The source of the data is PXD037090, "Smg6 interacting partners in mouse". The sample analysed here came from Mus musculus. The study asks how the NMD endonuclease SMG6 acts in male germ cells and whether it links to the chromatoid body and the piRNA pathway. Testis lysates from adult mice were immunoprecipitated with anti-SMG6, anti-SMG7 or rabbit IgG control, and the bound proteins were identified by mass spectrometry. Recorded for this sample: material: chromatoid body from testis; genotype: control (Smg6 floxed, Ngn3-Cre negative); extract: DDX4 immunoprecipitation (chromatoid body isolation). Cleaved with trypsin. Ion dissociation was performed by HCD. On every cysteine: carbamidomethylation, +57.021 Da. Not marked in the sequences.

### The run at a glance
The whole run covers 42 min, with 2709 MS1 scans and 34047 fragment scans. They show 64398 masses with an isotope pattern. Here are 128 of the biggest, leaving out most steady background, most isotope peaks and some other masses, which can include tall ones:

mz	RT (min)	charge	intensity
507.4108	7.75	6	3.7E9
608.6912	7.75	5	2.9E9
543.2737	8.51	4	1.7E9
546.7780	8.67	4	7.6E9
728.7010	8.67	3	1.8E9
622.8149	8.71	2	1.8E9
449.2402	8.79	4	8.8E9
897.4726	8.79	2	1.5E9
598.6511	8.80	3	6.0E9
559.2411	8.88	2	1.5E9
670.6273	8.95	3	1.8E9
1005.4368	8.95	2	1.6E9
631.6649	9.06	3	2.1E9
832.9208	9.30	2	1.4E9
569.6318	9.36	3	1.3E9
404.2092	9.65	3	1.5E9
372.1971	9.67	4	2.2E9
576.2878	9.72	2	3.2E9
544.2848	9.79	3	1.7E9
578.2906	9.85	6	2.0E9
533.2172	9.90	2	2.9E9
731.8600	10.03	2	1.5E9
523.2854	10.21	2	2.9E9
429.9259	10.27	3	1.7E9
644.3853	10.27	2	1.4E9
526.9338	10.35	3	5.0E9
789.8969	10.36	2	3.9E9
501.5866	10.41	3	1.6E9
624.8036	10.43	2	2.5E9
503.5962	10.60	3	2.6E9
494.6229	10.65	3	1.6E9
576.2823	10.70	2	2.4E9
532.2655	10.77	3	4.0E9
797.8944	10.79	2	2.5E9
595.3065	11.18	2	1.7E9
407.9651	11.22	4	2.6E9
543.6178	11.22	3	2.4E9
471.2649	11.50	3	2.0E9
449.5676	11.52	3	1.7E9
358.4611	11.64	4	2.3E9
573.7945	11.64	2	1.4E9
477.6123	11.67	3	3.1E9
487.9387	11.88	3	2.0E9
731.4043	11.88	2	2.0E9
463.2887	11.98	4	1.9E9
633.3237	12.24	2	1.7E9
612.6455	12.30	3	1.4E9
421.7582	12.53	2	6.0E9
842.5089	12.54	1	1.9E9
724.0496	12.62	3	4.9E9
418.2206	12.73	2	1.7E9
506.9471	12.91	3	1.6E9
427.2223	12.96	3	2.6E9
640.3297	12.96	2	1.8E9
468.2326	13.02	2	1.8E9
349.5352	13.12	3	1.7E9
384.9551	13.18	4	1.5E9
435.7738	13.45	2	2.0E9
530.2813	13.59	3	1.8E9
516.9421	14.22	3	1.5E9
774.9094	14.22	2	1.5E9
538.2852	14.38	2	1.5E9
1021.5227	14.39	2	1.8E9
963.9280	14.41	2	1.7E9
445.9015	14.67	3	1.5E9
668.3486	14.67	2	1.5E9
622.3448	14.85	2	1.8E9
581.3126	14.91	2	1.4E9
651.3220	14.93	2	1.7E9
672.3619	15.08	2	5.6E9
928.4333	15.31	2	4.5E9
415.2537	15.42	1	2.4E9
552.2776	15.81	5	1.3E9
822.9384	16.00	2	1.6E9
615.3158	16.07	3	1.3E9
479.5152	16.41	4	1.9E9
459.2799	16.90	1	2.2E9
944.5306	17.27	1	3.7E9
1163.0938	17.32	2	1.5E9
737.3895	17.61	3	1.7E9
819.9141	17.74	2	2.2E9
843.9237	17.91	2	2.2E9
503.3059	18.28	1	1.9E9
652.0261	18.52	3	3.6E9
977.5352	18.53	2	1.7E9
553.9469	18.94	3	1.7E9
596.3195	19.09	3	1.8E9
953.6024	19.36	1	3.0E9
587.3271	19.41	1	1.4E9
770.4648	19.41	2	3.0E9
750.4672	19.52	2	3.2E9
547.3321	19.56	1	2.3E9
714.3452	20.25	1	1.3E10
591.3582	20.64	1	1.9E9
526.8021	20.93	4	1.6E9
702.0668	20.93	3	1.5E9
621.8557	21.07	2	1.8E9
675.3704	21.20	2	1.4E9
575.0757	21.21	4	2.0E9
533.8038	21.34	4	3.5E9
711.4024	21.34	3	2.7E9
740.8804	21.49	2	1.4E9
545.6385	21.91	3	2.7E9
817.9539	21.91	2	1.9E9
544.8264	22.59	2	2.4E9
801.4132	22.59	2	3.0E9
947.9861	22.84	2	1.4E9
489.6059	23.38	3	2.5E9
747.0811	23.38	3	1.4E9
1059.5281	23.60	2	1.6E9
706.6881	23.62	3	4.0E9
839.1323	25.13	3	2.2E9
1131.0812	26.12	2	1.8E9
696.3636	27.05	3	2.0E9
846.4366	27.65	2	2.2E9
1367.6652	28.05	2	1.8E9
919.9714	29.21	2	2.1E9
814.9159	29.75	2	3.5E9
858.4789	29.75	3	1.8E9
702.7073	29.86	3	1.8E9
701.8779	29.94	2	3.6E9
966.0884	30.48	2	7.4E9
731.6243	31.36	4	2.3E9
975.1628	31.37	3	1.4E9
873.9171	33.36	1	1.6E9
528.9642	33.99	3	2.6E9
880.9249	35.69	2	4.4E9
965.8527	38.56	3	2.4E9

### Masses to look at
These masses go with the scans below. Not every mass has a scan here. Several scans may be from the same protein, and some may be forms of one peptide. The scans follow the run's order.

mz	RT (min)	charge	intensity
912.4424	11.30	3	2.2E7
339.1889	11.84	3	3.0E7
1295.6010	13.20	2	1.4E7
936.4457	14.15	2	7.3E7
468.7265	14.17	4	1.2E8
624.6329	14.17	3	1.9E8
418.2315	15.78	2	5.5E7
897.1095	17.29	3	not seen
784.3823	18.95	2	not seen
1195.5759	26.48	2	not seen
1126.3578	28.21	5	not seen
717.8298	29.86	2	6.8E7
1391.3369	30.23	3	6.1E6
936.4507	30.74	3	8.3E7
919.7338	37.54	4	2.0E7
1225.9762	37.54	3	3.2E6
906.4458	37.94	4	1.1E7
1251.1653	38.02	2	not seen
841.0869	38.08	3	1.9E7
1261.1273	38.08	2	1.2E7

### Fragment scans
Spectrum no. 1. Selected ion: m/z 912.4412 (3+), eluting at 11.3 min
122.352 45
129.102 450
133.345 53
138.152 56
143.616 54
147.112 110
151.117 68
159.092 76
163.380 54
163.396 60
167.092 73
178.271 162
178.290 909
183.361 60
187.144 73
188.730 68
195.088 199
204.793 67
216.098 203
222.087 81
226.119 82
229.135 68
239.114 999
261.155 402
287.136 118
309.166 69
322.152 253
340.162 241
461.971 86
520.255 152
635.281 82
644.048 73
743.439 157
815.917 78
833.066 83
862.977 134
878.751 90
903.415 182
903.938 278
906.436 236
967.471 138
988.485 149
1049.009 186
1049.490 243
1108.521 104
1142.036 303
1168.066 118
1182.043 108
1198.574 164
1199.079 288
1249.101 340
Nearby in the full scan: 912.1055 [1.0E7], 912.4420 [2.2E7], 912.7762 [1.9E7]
Putative peptide: THTIWYKPVREDEESTKDCVGGK (confidence 90%)
Peak labels:
y1-H2O+ 129.102
y1+ 147.112
W immonium 159.092
b2+ 239.114
y3+ 261.155
b3-H2O+ 322.152
b3+ 340.162
y5+ 520.255
y6+ 635.281
y21+++ 833.066
y16++ 903.415
precursor-H2O+++ 906.436
y17++ 967.471
y18++ 1049.009
b18++ 1108.521
y19++ 1142.036
y20++ 1198.574
y20++ M+1 1199.079
y21++ 1249.101

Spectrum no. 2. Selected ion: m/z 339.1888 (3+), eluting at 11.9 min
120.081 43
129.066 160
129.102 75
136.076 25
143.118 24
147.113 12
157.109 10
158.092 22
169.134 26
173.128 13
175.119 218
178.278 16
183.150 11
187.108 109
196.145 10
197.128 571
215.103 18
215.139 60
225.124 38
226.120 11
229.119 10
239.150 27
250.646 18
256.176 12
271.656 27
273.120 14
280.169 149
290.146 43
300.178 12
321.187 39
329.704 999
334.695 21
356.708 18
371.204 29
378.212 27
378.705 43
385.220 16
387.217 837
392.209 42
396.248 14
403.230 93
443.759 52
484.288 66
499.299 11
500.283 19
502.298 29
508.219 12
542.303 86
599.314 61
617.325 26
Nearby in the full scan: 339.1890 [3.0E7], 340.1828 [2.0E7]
Putative peptide: EIDVRIDR (confidence 50%); alternatively EIDVRLDR (confidence 50%)
These differ only by I and L, which have the same mass.
Peak labels (first sequence):
y1-H2O+ 157.109
y1-NH3+ 158.092
y1+ 175.119
int. DV-CO 187.108
int. DV 215.103
a2+ 215.139
b2-H2O+ 225.124
int. ID 229.119
int. VR 256.176
y4-NH3++ 271.656
y2-NH3+ 273.120
y4++ 280.169
y2+ 290.146
y5-NH3++ 321.187
y5++ 329.704
int. DVR 371.204
y6-H2O++ 378.212
y6-NH3++ 378.705
y3-H2O+ 385.220
y6++ 387.217
y3+ 403.230
y7++ 443.759
int. IDVR 484.288
y4-NH3+ 542.303

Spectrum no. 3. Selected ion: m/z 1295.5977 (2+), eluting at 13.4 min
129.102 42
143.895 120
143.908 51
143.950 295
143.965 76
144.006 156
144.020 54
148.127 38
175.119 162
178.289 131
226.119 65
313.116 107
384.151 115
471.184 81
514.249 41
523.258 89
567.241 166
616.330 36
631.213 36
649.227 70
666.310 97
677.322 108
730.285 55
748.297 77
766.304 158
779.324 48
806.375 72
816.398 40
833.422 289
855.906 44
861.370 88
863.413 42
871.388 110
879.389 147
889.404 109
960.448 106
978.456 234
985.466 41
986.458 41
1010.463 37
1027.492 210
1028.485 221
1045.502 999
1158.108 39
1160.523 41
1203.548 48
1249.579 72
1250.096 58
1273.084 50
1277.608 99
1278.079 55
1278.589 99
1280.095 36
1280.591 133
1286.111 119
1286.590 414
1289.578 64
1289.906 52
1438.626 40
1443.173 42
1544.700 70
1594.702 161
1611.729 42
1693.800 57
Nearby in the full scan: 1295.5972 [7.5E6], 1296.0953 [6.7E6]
Putative peptide: SCSSSSAVIVPQPEDPDRANTSER as its M+1 isotope (confidence 90%)
Peak labels:
y1+ 175.119
int. PQ 226.119
int. PQPED 567.241
b7-H2O+ 649.227
y6+ 677.322
b8-H2O+ 748.297
b8+ 766.304
y14++ 806.375
y7-NH3+ 816.398
y7+ 833.422
y15++ 855.906
b9-H2O+ 861.370
b9+ 879.389
b10-H2O+ 960.448
b10+ 978.456
y9-H2O+ 1027.492
y9-NH3+ 1028.485
y9+ 1045.502
y10+ 1160.523
precursor-NH3++ 1286.590
y11+ 1289.578
b15+ 1544.700
y14-NH3+ 1594.702
y14+ 1611.729

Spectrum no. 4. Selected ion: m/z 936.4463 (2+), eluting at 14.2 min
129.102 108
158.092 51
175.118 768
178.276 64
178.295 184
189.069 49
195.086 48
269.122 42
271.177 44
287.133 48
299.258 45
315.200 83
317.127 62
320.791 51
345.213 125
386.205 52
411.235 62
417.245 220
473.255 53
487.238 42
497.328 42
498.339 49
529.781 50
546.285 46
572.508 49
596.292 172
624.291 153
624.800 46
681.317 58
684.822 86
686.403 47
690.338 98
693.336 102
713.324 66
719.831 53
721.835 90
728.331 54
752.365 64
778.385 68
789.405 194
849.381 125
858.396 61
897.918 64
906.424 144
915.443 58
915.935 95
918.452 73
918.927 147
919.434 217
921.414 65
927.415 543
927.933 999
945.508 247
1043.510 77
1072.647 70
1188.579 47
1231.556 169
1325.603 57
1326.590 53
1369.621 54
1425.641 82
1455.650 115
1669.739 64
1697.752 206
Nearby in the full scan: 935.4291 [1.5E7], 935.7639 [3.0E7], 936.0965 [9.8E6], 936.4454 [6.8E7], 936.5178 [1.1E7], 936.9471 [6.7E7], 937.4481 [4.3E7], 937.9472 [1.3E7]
Putative peptide: MGAGLGHGMDRVGSEIER (confidence 99%)
Peak labels:
y1-NH3+ 158.092
y1+ 175.118
b2+ 189.069
int. GH 195.086
y2-NH3+ 287.133
b4+ 317.127
y3+ 417.245
b6+ 487.238
y4+ 546.285
y10++ 596.292
b7+ 624.291
y11++ 624.800
b8+ 681.317
y12-NH3++ 684.822
y6+ 690.338
y12++ 693.336
y13-NH3++ 713.324
y13++ 721.835
b15++ 728.331
y14++ 778.385
y7+ 789.405
b17++ 849.381
precursor-NH3++ 927.933
y8+ 945.508
y9-NH3+ 1043.510
y11-NH3+ 1231.556
b14+ 1326.590
y13-NH3+ 1425.641
b15+ 1455.650
b17+ 1697.752

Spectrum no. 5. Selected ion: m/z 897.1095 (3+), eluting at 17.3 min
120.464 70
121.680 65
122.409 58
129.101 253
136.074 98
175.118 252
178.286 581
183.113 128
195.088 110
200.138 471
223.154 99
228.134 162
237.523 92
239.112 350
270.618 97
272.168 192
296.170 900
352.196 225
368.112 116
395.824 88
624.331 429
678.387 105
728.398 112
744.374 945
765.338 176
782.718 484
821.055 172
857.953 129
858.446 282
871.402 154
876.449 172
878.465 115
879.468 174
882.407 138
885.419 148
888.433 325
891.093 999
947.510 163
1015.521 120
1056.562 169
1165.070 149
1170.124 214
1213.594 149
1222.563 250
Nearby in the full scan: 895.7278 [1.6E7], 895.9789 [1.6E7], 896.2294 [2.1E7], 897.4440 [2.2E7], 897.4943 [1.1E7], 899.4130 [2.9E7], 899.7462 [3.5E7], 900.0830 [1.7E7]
Putative peptide: no reliable match

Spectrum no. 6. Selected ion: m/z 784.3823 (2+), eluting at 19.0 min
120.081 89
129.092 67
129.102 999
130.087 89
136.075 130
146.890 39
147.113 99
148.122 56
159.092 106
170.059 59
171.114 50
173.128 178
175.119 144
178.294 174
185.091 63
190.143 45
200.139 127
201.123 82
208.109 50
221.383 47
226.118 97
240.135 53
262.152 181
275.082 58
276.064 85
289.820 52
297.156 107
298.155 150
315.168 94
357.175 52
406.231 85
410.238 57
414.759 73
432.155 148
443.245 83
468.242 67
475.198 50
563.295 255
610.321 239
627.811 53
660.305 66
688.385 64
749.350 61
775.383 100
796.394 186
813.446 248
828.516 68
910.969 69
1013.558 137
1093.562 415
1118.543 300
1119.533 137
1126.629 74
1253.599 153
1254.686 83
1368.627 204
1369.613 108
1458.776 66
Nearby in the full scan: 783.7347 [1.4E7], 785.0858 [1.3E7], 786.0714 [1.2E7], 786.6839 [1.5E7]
Putative peptide: AKDCPSLWGFGTTK (confidence 99%)
Peak labels:
F immonium 120.081
y1-H2O+ 129.102
y1-NH3+ 130.087
y1+ 147.113
W immonium 159.092
b2+ 200.139
b3-H2O+ 297.156
b3+ 315.168
y4+ 406.231
b4+ 475.198
y6+ 610.321
precursor-H2O++ 775.383
y7+ 796.394
y10+ 1093.562
y11+ 1253.599
y12+ 1368.627

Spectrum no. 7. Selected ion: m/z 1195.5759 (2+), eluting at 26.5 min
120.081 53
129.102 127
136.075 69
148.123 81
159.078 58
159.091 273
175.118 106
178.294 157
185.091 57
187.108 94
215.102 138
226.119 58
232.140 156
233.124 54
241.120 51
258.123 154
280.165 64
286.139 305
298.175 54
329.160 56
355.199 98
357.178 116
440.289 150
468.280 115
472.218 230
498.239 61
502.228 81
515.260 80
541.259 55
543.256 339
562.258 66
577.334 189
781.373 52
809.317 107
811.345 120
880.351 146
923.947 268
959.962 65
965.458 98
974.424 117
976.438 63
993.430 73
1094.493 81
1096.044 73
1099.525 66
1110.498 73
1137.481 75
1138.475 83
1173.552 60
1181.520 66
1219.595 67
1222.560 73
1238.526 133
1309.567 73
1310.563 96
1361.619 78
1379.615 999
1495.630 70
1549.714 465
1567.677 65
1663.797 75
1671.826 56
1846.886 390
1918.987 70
Putative peptide: unassigned
Some peaks fit a peptide that may have been co-isolated: DVAWAPSIGLPTSTIASCSQDGR, charge 2, m/z 1195.07; its peaks: y1+ 175.118, b2+ 215.102, y2+ 232.140, b3+ 286.139, b4+ 472.218, b5+ 543.256, y5+ 562.258, y7+ 809.317, y10+ 1094.493, y11+ 1181.520, y13+ 1379.615, y18+ 1846.886

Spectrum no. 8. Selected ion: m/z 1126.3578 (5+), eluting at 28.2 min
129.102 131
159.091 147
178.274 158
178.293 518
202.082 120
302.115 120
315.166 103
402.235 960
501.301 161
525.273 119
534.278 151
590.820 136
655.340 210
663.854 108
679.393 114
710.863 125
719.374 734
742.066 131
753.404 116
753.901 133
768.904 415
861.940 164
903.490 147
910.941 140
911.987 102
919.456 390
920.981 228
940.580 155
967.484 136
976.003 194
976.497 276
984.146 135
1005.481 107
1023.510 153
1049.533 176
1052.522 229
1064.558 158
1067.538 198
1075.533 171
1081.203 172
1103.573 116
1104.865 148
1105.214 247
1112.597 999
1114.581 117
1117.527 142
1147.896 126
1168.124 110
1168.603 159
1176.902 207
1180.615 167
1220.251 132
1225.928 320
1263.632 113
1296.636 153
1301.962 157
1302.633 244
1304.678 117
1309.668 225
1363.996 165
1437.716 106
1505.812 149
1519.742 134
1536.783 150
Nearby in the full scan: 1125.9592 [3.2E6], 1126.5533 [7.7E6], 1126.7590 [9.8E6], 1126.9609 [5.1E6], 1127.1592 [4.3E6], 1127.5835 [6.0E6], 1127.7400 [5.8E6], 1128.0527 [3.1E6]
Putative peptide: unknown

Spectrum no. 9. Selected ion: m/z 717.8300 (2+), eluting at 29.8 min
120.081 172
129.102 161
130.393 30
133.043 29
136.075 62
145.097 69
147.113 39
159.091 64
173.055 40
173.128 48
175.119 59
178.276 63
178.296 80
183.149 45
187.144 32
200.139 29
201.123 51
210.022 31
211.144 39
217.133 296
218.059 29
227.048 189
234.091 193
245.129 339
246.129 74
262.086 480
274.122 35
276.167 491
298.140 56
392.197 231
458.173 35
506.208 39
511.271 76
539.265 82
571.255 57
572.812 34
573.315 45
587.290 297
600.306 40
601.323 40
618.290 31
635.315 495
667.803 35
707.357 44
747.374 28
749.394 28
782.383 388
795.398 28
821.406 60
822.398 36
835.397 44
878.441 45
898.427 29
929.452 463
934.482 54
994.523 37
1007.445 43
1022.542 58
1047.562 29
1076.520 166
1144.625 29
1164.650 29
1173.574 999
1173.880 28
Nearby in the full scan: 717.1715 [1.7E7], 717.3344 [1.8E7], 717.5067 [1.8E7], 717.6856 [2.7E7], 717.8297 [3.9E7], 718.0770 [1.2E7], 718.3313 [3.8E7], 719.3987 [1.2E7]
Putative peptide: TCPFFFPFDTR (confidence 99%)
Peak labels:
F immonium 120.081
C(cam) immonium 133.043
y1+ 175.119
int. PF-CO 217.133
a2+ 234.091
int. PF 245.129
b2+ 262.086
y2+ 276.167
int. PFF 392.197
b4+ 506.208
int. PFFF 539.265
y9++ 587.290
y5-NH3+ 618.290
y5+ 635.315
y6+ 782.383
y7+ 929.452
y8+ 1076.520
y9+ 1173.574

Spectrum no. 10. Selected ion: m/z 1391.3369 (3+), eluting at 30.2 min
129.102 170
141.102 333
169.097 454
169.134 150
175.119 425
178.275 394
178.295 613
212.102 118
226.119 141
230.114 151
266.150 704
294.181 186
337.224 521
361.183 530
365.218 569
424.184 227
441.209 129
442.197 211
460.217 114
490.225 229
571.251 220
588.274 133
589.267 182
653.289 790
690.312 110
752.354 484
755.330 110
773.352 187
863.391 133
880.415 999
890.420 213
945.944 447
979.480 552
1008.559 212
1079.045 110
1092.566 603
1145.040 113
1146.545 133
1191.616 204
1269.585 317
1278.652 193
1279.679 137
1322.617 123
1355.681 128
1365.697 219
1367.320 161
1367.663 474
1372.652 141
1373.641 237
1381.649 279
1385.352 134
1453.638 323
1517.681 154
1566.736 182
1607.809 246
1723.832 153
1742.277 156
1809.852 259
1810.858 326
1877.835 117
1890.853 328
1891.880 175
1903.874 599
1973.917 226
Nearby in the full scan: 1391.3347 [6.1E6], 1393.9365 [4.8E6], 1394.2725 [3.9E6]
Putative peptide: APPVPGAVSGGSGEVDELFDVKNAFYIGSYQQCINEAQR as its M+2 isotope (confidence 45%); alternatively APPVPGAVSGGSGEVDELFDVKN[Deamidated]AFYIGSYQQCINEAQR as its M+1 isotope (confidence 15%); alternatively something unlisted (confidence 40%)
Either deamidation, or the instrument picked a heavier isotope.
Peak labels (first sequence):
a2+ 141.102
b2+ 169.097
y1+ 175.119
b3+ 266.150
a4+ 337.224
b4+ 365.218
y11-NH3++ 690.312
y7+ 890.420
y9+ 1146.545
y12+ 1453.638
y13+ 1566.736

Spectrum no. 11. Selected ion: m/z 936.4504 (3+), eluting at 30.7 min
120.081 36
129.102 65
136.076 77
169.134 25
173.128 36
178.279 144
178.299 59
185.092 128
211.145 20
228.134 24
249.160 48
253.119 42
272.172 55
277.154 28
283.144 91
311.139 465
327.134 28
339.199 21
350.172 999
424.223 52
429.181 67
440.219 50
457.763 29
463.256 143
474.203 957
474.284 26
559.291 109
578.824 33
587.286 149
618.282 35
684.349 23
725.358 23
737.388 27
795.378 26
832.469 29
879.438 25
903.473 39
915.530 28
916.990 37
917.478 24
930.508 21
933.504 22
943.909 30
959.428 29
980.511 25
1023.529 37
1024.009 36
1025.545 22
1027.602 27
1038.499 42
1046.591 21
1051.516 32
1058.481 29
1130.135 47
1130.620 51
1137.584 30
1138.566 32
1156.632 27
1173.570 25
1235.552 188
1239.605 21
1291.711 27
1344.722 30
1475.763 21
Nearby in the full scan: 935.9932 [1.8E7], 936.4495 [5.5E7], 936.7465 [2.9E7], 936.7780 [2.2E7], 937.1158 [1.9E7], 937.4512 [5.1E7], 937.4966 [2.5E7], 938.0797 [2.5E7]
Putative peptide: unidentified

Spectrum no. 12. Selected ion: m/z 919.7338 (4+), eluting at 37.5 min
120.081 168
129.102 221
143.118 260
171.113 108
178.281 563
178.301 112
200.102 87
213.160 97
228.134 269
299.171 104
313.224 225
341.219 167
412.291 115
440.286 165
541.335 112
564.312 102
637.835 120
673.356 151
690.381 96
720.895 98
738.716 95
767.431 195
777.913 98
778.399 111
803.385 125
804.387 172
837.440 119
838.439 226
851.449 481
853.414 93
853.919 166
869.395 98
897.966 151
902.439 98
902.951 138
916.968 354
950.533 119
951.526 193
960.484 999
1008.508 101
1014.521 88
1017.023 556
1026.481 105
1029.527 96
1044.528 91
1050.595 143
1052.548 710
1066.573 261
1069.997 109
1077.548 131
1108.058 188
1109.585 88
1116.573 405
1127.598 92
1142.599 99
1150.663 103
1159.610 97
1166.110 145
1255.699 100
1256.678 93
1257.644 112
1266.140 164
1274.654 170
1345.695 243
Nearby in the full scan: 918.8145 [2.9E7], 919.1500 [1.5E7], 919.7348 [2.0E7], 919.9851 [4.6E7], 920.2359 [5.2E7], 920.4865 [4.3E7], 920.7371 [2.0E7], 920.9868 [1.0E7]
Putative peptide: GIGIVTFEQSIEAVQAISMFNGQLLFDRPMHVK (confidence 99%)
Peak labels:
F immonium 120.081
y1-H2O+ 129.102
a2+ 143.118
b2+ 171.113
int. QA 200.102
int. IV 213.160
b3+ 228.134
int. AVQ 299.171
a4+ 313.224
b4+ 341.219
a5+ 412.291
b5+ 440.286
b6+ 541.335
y12++ 720.895
y6+ 767.431
y13++ 777.913
y14++ 851.449
y15++ 916.968
y16++ 960.484
y17-NH3++ 1008.508
b10-H2O+ 1014.521
y17++ 1017.023
y8+ 1029.527
y18++ 1052.548
y19-NH3++ 1108.058
y19++ 1116.573
b11-H2O+ 1127.598
y9+ 1142.599
y20++ 1166.110
y10+ 1255.699
b12-NH3+ 1257.644
y22++ 1266.140
b12+ 1274.654
b13+ 1345.695

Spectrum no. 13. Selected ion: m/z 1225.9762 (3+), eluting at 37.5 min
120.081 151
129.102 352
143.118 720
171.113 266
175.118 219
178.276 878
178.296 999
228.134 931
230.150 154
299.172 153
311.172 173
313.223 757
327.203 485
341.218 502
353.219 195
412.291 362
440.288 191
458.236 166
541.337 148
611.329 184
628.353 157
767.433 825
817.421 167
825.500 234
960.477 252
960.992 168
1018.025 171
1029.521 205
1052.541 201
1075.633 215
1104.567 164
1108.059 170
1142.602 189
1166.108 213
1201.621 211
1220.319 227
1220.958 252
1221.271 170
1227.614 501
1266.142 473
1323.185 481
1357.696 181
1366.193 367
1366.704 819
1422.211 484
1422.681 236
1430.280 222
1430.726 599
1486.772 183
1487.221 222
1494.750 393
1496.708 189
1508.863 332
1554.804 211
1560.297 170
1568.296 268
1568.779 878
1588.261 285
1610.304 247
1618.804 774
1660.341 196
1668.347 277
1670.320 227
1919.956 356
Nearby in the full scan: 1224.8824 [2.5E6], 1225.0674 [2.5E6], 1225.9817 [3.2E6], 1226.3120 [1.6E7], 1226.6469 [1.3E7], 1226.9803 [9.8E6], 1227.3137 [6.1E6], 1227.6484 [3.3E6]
Same neutral mass as scan 12, at another charge and at about the same time. Shared peaks include scan 12's b6+, y6+, y8+, y9+, y16++, y18++, y20++ and y22++.
Putative peptide: GIGIVTFEQSIEAVQAISMFNGQLLFDRPMHVK (confidence 98%)
Peak labels:
F immonium 120.081
y1-H2O+ 129.102
a2+ 143.118
b2+ 171.113
b3+ 228.134
int. AVQ 299.172
a4+ 313.223
b4+ 341.218
a5+ 412.291
b5+ 440.288
b6+ 541.337
y5+ 611.329
y10++ 628.353
y6+ 767.433
y16++ 960.477
y8+ 1029.521
y18++ 1052.541
y19-NH3++ 1108.059
y9+ 1142.602
y20++ 1166.108
y21++ 1201.621
y22++ 1266.142
y24-NH3++ 1357.696
y24++ 1366.193
y11-NH3+ 1366.704
y26++ 1494.750
y13+ 1554.804
y27++ 1568.296
y28-NH3++ 1610.304
y28++ 1618.804
y29++ 1668.347
y16+ 1919.956

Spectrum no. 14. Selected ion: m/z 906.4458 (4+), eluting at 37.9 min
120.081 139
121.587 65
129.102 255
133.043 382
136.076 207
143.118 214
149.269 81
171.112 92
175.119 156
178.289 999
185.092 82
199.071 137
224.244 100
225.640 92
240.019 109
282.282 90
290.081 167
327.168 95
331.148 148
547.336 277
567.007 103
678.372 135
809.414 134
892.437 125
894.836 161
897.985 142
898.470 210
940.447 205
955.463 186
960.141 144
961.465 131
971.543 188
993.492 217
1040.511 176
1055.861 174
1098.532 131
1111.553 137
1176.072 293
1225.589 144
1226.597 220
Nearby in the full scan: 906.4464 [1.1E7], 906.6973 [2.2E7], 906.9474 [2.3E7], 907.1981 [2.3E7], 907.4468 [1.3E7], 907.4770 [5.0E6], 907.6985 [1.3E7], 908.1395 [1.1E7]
Putative peptide: GLCESVVEADLVEALEKFGTICYVMMMPFKR (confidence 90%)
Peak labels:
F immonium 120.081
C(cam) immonium 133.043
Y immonium 136.076
a2+ 143.118
b2+ 171.112
y1+ 175.119
b3+ 331.148
y4+ 547.336
y5+ 678.372
y6+ 809.414
y7+ 940.447
y24+++ 960.141
y18++ 1111.553
y19++ 1176.072
y20++ 1225.589

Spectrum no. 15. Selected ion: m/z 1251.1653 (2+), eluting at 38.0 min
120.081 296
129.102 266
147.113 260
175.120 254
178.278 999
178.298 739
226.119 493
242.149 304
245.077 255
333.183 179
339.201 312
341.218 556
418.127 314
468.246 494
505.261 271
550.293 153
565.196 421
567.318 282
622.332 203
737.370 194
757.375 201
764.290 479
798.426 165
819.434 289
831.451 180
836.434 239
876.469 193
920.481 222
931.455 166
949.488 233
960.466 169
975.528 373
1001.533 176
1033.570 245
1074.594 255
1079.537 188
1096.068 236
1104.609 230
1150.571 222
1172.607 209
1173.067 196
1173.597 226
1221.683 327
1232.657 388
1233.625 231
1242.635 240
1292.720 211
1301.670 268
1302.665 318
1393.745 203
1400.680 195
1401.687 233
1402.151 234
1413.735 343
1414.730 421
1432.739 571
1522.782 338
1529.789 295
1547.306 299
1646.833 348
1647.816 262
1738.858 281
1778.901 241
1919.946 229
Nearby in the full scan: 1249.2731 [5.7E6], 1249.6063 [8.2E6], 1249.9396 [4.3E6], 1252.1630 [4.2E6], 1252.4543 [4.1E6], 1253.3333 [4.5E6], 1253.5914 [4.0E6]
Putative peptide: LQVIQCIDVAEQALTALEMLSR (confidence 90%)
Peak labels:
y1+ 175.120
b2+ 242.149
b3+ 341.218
y7+ 819.434
y8+ 920.481
y17++ 960.466
y9+ 1033.570
y10+ 1104.609
y11+ 1232.657
precursor-NH3++ 1242.635
y13-H2O+ 1414.730
y13+ 1432.739
y15+ 1646.833
y17+ 1919.946

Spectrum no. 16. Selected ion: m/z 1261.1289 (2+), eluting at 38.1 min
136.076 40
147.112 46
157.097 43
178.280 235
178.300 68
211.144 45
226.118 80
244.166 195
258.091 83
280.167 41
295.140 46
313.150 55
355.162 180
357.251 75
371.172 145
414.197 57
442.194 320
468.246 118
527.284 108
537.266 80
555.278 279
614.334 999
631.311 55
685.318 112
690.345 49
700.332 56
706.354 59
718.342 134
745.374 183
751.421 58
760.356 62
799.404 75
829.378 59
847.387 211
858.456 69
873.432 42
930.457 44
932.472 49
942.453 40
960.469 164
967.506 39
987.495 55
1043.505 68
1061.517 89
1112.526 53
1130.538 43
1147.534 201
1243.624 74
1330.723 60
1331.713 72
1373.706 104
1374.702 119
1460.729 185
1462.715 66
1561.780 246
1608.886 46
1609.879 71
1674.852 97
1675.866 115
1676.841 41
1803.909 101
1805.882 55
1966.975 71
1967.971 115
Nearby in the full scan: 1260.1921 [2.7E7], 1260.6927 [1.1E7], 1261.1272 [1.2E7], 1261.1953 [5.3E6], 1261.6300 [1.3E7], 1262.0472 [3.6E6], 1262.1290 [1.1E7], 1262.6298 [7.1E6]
Putative peptide: SPQELYELTSLICELMPCLPK (confidence 99%)
Peak labels:
Y immonium 136.076
y1+ 147.112
a2+ 157.097
int. LP 211.144
int. PQ 226.118
y2+ 244.166
int. PC 258.091
b3-H2O+ 295.140
b3+ 313.150
int. PQE 355.162
y3+ 357.251
int. PCL 371.172
a4+ 414.197
b4+ 442.194
int. PQEL 468.246
a5+ 527.284
b5-H2O+ 537.266
b5+ 555.278
y5+ 614.334
int. PQELY 631.311
a6+ 690.345
b6-H2O+ 700.332
b6+ 718.342
y6+ 745.374
int. PQELYE 760.356
b7-H2O+ 829.378
b7+ 847.387
y7+ 858.456
a8+ 932.472
b8-H2O+ 942.453
b8+ 960.469
y8+ 987.495
b9-H2O+ 1043.505
b9+ 1061.517
b10-H2O+ 1130.538
y9+ 1147.534
b11-H2O+ 1243.624
y11+ 1373.706
b12+ 1374.702
y12+ 1460.729
y13+ 1561.780
y14+ 1674.852
y14+ M+1 1675.866
y15+ 1803.909
y16+ 1966.975
y16+ M+1 1967.971

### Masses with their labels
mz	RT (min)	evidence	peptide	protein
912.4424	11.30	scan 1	THTIWYKPVREDEESTKDCVGGK	Trip12
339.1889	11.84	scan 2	EIDVRIDR (I or L uncertain)	Hnrnpm (or a close relative)
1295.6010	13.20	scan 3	SCSSSSAVIVPQPEDPDRANTSER as its M+1 isotope	Trip12
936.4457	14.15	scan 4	MGAGLGHGMDRVGSEIER	Hnrnpm
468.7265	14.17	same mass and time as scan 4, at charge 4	MGAGLGHGMDRVGSEIER	Hnrnpm
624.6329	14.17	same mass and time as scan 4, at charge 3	MGAGLGHGMDRVGSEIER	Hnrnpm
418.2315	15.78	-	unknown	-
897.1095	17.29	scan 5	unknown	-
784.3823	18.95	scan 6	AKDCPSLWGFGTTK	Spag1
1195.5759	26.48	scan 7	unknown	-
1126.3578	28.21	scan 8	unknown	-
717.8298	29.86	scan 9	TCPFFFPFDTR	Trip12
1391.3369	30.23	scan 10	APPVPGAVSGGSGEVDELFDVKNAFYIGSYQQCINEAQR as its M+2 isotope (only a guess)	Cope, if the peptide is right
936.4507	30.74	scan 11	unknown	-
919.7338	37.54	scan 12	GIGIVTFEQSIEAVQAISMFNGQLLFDRPMHVK	Hnrnpm
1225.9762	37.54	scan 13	GIGIVTFEQSIEAVQAISMFNGQLLFDRPMHVK	Hnrnpm
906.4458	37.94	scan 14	GLCESVVEADLVEALEKFGTICYVMMMPFKR	Hnrnpll
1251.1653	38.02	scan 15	LQVIQCIDVAEQALTALEMLSR	Trip12
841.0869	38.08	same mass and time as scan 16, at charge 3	SPQELYELTSLICELMPCLPK	Trip12
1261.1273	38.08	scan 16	SPQELYELTSLICELMPCLPK	Trip12

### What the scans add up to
- Scans 1, 3, 9, 15 and 16: 5 peptides of E3 ubiquitin-protein ligase TRIP12 (Trip12, G5E870). These scans cover residues 34-57, 536-557, 726-746, 1426-1448 and 1570-1580 of its 2025 residues.
- Scans 2, 4, 12 and 13: 3 peptides of Heterogeneous nuclear ribonucleoprotein M (Hnrnpm, Q9D0E1). These scans cover residues 244-276, 418-435 and 720-727 of its 729 residues. 1 of the peptides could also come from a close relative.